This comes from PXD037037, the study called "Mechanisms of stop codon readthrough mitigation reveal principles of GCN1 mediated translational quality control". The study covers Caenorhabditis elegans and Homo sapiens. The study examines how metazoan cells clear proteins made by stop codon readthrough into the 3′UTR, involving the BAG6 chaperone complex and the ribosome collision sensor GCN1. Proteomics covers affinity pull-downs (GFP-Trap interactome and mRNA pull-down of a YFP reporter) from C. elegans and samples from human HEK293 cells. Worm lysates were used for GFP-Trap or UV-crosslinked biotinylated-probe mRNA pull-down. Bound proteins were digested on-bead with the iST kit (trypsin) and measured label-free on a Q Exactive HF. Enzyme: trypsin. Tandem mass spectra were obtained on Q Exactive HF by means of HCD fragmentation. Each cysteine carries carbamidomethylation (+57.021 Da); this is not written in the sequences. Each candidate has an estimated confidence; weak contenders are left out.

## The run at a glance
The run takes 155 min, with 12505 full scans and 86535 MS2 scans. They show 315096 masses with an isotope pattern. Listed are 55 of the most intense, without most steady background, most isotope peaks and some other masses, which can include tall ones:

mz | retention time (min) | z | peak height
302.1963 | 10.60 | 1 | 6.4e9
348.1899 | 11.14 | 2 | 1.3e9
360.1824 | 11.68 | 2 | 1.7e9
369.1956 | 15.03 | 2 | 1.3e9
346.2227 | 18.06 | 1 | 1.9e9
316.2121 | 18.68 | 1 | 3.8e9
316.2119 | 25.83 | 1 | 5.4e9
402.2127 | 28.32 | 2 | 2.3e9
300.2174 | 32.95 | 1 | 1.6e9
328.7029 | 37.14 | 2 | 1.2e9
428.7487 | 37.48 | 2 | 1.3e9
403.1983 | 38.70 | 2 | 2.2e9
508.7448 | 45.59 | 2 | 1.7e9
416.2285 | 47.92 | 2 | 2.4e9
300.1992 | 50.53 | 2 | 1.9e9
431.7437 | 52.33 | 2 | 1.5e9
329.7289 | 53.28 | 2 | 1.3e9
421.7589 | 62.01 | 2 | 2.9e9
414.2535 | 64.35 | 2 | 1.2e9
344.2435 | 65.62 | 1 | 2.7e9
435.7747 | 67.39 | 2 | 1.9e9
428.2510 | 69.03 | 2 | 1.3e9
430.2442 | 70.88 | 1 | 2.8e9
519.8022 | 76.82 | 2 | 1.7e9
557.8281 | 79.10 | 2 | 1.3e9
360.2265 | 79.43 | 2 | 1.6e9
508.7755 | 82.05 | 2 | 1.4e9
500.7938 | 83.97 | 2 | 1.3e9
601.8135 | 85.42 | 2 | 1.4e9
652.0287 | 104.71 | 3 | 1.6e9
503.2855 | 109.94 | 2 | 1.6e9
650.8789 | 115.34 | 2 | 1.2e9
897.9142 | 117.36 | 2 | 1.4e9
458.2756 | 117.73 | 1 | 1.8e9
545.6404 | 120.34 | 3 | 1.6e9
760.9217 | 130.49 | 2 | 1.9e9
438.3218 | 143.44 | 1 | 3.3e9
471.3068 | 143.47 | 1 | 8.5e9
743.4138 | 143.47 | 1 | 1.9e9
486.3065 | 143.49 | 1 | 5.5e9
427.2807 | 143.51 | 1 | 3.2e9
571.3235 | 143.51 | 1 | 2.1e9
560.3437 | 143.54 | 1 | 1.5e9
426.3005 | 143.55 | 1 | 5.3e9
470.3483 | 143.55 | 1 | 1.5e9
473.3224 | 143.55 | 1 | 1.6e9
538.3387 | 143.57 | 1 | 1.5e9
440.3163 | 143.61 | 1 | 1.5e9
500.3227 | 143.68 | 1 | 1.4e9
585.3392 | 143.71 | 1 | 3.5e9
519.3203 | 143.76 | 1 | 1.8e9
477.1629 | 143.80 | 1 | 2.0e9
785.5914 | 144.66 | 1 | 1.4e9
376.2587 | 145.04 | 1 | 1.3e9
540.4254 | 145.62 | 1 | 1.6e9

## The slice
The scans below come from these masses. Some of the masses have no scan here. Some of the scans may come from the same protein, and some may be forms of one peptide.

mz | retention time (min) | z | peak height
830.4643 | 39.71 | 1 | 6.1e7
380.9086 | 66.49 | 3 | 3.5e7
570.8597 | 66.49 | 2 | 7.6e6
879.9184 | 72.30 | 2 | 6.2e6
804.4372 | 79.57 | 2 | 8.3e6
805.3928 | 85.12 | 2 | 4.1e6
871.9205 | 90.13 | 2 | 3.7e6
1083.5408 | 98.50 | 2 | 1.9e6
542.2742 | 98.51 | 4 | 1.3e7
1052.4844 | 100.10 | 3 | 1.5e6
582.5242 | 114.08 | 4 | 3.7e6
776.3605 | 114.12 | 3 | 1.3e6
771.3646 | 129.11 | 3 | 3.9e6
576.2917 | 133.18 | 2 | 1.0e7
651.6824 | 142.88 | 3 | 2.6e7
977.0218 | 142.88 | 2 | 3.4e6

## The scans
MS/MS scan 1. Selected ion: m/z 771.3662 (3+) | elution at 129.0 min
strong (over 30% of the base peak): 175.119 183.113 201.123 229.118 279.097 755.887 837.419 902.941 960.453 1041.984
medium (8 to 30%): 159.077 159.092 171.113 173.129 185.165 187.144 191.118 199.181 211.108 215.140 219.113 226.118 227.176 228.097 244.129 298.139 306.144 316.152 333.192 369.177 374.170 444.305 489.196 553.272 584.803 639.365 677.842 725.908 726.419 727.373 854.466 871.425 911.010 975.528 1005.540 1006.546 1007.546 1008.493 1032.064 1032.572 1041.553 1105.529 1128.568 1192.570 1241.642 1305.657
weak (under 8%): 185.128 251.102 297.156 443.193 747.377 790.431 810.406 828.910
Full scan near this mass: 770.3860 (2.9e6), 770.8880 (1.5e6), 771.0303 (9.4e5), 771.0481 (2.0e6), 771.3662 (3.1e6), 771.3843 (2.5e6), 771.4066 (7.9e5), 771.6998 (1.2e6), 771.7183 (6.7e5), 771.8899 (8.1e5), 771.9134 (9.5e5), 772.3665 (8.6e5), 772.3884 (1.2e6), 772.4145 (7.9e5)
Peptide matches:
1) EVYDMYGVWFNNHPDLRR as its M+1 isotope, very high, 99%
From: NADH dehydrogenase [ubiquinone] iron-sulfur protein 3, mitochondrial (nuo-2, Q86NC2)
Fragment matches: Imm-W 159.092, y1 175.119, a2 201.123, b2-H2O 211.108, b2 229.118, int YD-CO 251.102, int YD 279.097, b3-H2O 374.170, y3 444.305, b4-H2O 489.196, y9++ 584.803, y10++ 677.842, y11++ 727.373, y12-NH3++ 747.377, y12++ 755.887, y13-NH3++ 828.910, y13++ 837.419, y14++ 902.941, y15++ 960.453, y16++ 1041.984

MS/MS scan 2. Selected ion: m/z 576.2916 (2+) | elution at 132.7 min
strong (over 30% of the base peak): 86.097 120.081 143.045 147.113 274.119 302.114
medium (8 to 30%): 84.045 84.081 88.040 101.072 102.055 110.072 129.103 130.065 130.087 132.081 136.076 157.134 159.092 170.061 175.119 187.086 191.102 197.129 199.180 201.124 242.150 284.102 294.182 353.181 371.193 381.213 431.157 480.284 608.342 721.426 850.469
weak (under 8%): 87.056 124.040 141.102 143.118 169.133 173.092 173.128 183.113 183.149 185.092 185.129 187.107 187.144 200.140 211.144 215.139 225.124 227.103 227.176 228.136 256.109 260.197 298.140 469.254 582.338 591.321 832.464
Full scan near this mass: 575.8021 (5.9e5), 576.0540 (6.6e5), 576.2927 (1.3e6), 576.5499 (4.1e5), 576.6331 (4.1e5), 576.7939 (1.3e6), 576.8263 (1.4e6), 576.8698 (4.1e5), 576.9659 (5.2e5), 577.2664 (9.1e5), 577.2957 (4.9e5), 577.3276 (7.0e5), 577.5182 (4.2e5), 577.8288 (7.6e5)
Peptide matches:
1) DWELQVSFK, very high, 99%
From: L-type lectin-like domain-containing protein (ile-2, Q22170)
Fragment matches: Imm-E-H2O 84.045, Imm-K-NH3 84.081, Imm-L/I 86.097, a1 88.040, Imm-Q 101.072, Imm-E 102.055, Imm-F 120.081, y1-H2O 129.103, y1-NH3 130.087, y1 147.113, Imm-W 159.092, int VS 187.107, int QV-CO 200.140, int QV 228.136, int LQ 242.150, a2 274.119, b2-H2O 284.102, y2 294.182, b2 302.114, int ELQ-H2O 353.181, int ELQ 371.193, y3 381.213, b3 431.157, y4 480.284, y5 608.342, y6 721.426, y7-H2O 832.464, y7 850.469

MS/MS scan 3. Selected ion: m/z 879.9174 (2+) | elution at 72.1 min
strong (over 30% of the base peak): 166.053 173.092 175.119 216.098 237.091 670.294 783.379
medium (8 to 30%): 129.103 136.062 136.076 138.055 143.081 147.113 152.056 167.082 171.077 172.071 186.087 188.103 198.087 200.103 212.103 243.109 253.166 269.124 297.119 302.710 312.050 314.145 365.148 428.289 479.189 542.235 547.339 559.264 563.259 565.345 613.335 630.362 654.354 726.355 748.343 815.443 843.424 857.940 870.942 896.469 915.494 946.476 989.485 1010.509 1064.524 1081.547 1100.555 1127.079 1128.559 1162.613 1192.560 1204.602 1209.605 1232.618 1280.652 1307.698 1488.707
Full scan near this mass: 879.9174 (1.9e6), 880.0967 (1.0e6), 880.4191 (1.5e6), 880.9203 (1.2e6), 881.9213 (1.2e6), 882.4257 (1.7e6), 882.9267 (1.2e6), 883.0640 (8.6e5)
Peptide matches:
1) FQEHQLLNAQANGAAM[Oxidation], very high, 99%
From: Isoform b of Mitochondrial import inner membrane translocase subunit Tim9 (tin-9.1, Q17754-2)
Fragment matches: y1 166.053, y2-CH4SO 173.092, int GAA 200.103, y2 237.091, int ANG 243.109, int NAQ 314.145, y4 365.148, y5 479.189, b4 542.235, b5 670.294, b13++ 726.355, b6 783.379, b7 896.469, b8 1010.509, b9-NH3 1064.524, b9 1081.547, b10-NH3 1192.560, b10 1209.605, b11 1280.652

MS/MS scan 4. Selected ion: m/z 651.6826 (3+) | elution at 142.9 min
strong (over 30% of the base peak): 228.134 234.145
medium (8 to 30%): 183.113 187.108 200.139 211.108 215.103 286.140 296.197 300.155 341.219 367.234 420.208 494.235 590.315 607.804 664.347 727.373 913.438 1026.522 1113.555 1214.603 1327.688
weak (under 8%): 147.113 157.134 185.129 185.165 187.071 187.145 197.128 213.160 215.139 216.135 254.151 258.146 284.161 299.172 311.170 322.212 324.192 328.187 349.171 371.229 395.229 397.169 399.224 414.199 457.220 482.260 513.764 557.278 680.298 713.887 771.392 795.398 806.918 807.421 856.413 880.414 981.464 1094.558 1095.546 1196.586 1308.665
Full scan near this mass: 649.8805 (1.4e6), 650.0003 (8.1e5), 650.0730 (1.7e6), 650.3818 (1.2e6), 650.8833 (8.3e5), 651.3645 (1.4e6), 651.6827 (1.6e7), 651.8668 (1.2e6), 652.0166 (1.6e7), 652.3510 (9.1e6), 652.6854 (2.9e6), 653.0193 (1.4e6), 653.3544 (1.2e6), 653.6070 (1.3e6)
Peptide matches:
1) LNLADVLTSLGEHGIADSK, very high, 99%
From: Tetratricopeptide SHNi-TPR domain-containing protein (nasp-2, O17687)
Fragment matches: y1 147.113, int LA-CO 157.134, int LA 185.129, int VL-CO 185.165, int AD 187.071, int DV-CO 187.108, int LT-CO 187.145, int LT-H2O 197.128, a2 200.139, b2-NH3 211.108, int VL 213.160, int DV 215.103, int LT 215.139, y2-H2O 216.135, b2 228.134, y2 234.145, y5-H2O++ 258.146, int ADV 286.140, int NLA 299.172, int LAD 300.155, b3-NH3 324.192, int DVL 328.187, b3 341.219, y3 349.171, b4-NH3 395.229, int LADV 399.224, int NLAD 414.199, y4 420.208, y9++ 457.220, y10++ 513.764, y11++ 557.278, y6 590.315, y12++ 607.804, y13++ 664.347, y14++ 713.887, y7 727.373, y15++ 771.392, y16++ 806.918, y16++ iso1 807.421, y8 856.413, y9 913.438, y10 1026.522, y11-H2O 1095.546, y11 1113.555, y12-H2O 1196.586, y12 1214.603, y13 1327.688

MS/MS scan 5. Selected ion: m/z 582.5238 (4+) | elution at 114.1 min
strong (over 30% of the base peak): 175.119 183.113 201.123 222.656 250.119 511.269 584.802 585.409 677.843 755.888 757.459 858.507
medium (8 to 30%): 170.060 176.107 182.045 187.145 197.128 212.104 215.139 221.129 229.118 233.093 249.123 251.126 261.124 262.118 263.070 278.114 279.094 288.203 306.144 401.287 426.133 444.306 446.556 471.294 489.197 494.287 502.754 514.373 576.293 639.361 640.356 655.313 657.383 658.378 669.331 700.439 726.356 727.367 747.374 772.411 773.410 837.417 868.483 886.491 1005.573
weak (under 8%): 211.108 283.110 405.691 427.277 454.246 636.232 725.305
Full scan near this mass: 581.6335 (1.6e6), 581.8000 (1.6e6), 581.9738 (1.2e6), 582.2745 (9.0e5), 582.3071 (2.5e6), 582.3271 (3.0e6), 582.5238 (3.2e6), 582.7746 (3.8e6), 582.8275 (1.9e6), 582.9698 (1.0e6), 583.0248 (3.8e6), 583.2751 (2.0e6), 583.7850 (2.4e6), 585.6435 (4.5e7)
Peptide matches:
1) EVYDM[Oxidation]YGVWFNNHPDLRR, very high, 99%
From: NADH dehydrogenase [ubiquinone] iron-sulfur protein 3, mitochondrial (nuo-2, Q86NC2)
Fragment matches: y1 175.119, a2 201.123, b2-H2O 211.108, y3++ 222.656, b2 229.118, int YDM[Oxidation] 426.133, y3-NH3 427.277, y3 444.306, y7++ 454.246, b4-H2O 489.197, y8-NH3++ 502.754, y8++ 511.269, y9-NH3++ 576.293, y9++ 584.802, b5-H2O 636.232, y5-NH3 639.361, y10-NH3++ 669.331, y10++ 677.843, y12-NH3++ 747.374, y12++ 755.888, y13++ 837.417

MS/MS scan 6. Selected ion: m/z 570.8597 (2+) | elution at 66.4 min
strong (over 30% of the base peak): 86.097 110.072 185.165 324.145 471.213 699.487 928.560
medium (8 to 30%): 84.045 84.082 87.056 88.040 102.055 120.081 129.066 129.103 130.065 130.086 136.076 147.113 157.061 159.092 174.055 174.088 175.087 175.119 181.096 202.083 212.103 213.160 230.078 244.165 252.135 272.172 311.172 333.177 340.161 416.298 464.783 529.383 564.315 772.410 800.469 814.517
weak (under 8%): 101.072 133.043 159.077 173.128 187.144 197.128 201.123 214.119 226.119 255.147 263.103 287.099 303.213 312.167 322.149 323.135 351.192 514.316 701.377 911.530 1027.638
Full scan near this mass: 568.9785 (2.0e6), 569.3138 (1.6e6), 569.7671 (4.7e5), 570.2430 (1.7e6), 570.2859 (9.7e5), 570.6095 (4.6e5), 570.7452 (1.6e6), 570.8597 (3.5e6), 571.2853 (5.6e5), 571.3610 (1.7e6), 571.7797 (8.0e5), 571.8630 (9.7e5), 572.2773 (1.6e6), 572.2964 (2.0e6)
Peptide matches:
1) LVNDGLIIRK, very high, 99%
From: Large ribosomal subunit protein eL19 (rpl-19, O02639)
Fragment matches: Imm-K-NH3 84.082, Imm-L/I 86.097, Imm-N 87.056, Imm-D 88.040, y1-H2O 129.103, y1-NH3 130.086, y1 147.113, a2 185.165, int ND-CO 202.083, b2 213.160, int VN 214.119, int ND 230.078, int NDG 287.099, y2 303.213, y3 416.298, y8++ 464.783, y9++ 514.316, y4 529.383, y6 699.487, y7 814.517, y8-NH3 911.530, y8 928.560

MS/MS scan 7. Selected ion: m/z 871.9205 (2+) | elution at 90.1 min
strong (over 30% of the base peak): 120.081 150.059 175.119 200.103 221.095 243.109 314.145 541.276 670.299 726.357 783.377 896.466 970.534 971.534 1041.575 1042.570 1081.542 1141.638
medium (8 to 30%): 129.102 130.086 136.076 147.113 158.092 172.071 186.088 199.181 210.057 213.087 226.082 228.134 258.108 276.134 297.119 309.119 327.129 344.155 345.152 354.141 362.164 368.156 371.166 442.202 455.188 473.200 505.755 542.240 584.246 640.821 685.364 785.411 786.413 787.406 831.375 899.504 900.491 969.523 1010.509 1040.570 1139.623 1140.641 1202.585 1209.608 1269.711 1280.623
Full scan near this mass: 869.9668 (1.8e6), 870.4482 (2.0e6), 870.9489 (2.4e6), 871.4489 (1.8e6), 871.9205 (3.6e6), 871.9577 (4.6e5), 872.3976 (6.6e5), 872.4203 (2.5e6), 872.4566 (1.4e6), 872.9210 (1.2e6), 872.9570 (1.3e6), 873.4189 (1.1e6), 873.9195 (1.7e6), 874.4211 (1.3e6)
Against scan 3, the neutral mass is about 15.99 Da lighter. Shared peaks include that scan's b4, b5, b6, b7, b8, b9, b10 and b13++. Moved by the same mass: that scan's y1 to 150.059, y2 to 221.095.
Peptide matches:
1) FQEHQLLNAQANGAAM, very high, 99%
From: Isoform b of Mitochondrial import inner membrane translocase subunit Tim9 (tin-9.1, Q17754-2)
Fragment matches: Imm-F 120.081, y1 150.059, int GAA 200.103, y2 221.095, int ANG 243.109, b2 276.134, int NAQ 314.145, int QANG 371.166, b8++ 505.755, b9++ 541.276, b4 542.240, b11++ 640.821, b5 670.299, b13++ 726.357, b6 783.377, b7 896.466, b8 1010.509, b9 1081.542, b10 1209.608, b11 1280.623

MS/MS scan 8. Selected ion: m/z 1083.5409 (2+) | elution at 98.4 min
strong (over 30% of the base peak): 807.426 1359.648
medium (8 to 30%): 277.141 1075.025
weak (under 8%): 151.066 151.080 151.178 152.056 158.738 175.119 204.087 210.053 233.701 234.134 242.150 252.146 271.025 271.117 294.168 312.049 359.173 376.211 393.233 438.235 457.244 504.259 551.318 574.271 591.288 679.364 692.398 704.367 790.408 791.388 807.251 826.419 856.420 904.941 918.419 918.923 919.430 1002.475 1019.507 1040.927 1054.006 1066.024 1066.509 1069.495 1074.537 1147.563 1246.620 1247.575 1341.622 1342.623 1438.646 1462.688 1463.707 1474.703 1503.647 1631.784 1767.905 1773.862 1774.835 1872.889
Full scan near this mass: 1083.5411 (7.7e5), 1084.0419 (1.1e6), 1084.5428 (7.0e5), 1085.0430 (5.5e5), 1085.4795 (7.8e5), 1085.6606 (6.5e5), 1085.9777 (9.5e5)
Peptide matches:
1) HRVWLDPNEVSEISGANSR, very high, 99%
From: Large ribosomal subunit protein eL19 (rpl-19, O02639)
Fragment matches: y1 175.119, b2-NH3 277.141, b2 294.168, y3-NH3 359.173, b3-NH3 376.211, b3 393.233, y5 504.259, y6 591.288, b5 692.398, y7 704.367, b6-NH3 790.408, b6 807.426, y10-NH3 1002.475, y10 1019.507, prec-H2O++ 1074.537, prec-NH3++ 1075.025, b9 1147.563, b10 1246.620, y13-H2O 1341.622, y13-NH3 1342.623, y13 1359.648, b12 1462.688, y14 1474.703, y16 1773.862, y17 1872.889

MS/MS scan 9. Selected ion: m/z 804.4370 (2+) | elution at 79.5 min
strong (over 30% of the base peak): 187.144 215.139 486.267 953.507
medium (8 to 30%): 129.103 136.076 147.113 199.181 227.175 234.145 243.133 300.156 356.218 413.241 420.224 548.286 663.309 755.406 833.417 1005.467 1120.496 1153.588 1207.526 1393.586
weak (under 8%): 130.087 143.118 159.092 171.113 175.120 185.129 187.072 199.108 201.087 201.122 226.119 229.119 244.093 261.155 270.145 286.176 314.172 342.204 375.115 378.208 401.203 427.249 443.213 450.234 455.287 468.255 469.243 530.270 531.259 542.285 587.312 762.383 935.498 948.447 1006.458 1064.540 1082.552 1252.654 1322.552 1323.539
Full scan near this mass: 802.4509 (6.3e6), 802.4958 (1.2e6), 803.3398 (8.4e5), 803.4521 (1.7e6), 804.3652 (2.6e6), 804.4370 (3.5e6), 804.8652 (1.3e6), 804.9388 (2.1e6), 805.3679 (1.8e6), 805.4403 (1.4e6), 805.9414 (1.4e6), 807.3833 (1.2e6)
Peptide matches:
1) ILEVAEPTPATPQNK, very high, 99%
From: NADH dehydrogenase [ubiquinone] iron-sulfur protein 3, mitochondrial (nuo-2, Q86NC2)
Fragment matches: y1-H2O 129.103, y1-NH3 130.087, y1 147.113, a2 199.181, b2 227.175, y2 261.155, int TPA 270.145, int EVA 300.156, int LEV 342.204, b3 356.218, y7++ 378.208, int LEVA 413.241, b4 455.287, y9-H2O++ 468.255, y4-NH3 469.243, y4 486.267, y5 587.312, y7 755.406, y9-H2O 935.498, y9 953.507, y10-H2O 1064.540, y10 1082.552, y11 1153.588, y12 1252.654

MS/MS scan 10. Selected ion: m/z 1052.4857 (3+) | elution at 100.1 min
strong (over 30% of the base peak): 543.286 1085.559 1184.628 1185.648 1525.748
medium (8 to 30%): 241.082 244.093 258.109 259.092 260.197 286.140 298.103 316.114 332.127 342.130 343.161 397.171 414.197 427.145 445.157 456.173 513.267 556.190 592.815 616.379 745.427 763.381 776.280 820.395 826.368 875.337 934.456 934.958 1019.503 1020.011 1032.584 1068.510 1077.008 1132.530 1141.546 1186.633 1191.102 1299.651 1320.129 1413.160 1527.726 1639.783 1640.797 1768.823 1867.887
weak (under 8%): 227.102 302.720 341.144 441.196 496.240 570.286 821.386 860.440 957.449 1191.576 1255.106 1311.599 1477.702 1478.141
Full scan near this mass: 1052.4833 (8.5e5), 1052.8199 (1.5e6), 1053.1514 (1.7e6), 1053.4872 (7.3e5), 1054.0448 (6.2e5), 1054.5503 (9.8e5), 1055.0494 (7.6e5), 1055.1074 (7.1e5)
Peptide matches:
1) MAEGEEEVQDGIVENPEDVPQDERAEIK, very high, 99%
From: Tetratricopeptide SHNi-TPR domain-containing protein (nasp-2, O17687)
Fragment matches: int PE 227.102, int EE-H2O 241.082, int QD 244.093, int AEG 258.109, int EE 259.092, y2 260.197, int DGI 286.140, int EGE-H2O 298.103, int EGE 316.114, b3 332.127, int ENP 341.144, int PED 342.130, int VQD 343.161, int QDGI 414.197, int PEDV 441.196, int EGEE 445.157, int NPED 456.173, y9++ 543.286, y10++ 592.815, y5 616.379, y6 745.427, y13++ 763.381, b7 776.280, y14++ 820.395, y7 860.440, b8 875.337, y16++ 934.456, y16++ iso1 934.958, y18++ 1019.503, y18++ iso1 1020.011, y19-NH3++ 1068.510, y19++ 1077.008, y9 1085.559, y20-NH3++ 1132.530, y10 1184.628, y22++ 1255.106, y11 1299.651, y13 1525.748, y14 1639.783, y14 iso1 1640.797, y15 1768.823, y16 1867.887

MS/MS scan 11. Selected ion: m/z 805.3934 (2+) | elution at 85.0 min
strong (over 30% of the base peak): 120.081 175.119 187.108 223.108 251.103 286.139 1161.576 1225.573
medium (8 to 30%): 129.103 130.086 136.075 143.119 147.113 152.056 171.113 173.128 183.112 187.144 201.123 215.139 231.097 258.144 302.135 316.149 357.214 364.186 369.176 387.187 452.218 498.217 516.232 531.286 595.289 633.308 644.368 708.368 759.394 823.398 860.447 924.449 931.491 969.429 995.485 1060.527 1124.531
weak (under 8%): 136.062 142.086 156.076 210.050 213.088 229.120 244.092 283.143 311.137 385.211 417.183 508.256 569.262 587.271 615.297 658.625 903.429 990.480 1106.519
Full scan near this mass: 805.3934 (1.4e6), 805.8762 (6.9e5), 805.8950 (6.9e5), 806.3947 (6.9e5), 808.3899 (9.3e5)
Peptide matches:
1) VADVTEATDISSM[Oxidation]VR, very high, 99%
From: Tetratricopeptide SHNi-TPR domain-containing protein (nasp-2, O17687)
Fragment matches: a2 143.119, b2 171.113, y1 175.119, a3 258.144, b3 286.139, int TEA 302.135, int DVT 316.149, a4 357.214, b4 385.211, int ADVT 387.187, y4 508.256, y5-CH4SO 531.286, y5 595.289, b6 615.297, y6 708.368, y7 823.398, y8-CH4SO 860.447, y8 924.449, y9-CH4SO 931.491, y9 995.485, y10-CH4SO 1060.527, y10-H2O 1106.519, y10 1124.531, y11-CH4SO 1161.576, y11 1225.573

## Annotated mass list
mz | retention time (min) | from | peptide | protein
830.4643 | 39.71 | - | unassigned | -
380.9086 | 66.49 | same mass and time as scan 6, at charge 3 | LVNDGLIIRK | rpl-19
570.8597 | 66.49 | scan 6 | LVNDGLIIRK | rpl-19
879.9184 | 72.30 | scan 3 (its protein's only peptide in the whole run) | FQEHQLLNAQANGAAM[Oxidation] | tin-9.1 (rests on one peptide)
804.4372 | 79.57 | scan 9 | ILEVAEPTPATPQNK | nuo-2
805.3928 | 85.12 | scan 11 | VADVTEATDISSM[Oxidation]VR | nasp-2
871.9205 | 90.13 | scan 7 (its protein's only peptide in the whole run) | FQEHQLLNAQANGAAM | tin-9.1 (rests on one peptide)
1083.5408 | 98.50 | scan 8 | HRVWLDPNEVSEISGANSR | rpl-19
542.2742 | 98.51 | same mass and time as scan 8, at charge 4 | HRVWLDPNEVSEISGANSR | rpl-19
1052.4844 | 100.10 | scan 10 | MAEGEEEVQDGIVENPEDVPQDERAEIK | nasp-2
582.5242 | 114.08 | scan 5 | EVYDM[Oxidation]YGVWFNNHPDLRR | nuo-2
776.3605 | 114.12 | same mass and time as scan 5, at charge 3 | EVYDM[Oxidation]YGVWFNNHPDLRR | nuo-2
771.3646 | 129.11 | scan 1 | EVYDMYGVWFNNHPDLRR as its M+1 isotope | nuo-2
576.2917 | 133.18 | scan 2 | DWELQVSFK | ile-2
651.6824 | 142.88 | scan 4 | LNLADVLTSLGEHGIADSK | nasp-2
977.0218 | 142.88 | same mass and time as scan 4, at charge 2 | LNLADVLTSLGEHGIADSK | nasp-2

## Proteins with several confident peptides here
- Scans 1, 5 and 9: 2 peptides of NADH dehydrogenase [ubiquinone] iron-sulfur protein 3, mitochondrial (nuo-2, Q86NC2). These scans cover residues 166-183 and 254-268 of its 268 residues.
- Scans 4, 10 and 11: 3 peptides of Tetratricopeptide SHNi-TPR domain-containing protein (nasp-2, O17687). These scans cover residues 210-237, 376-394 and 522-536 of its 582 residues.
- Scans 6 and 8: 2 peptides of Large ribosomal subunit protein eL19 (rpl-19, O02639). These scans cover residues 20-38 and 44-53 of its 198 residues.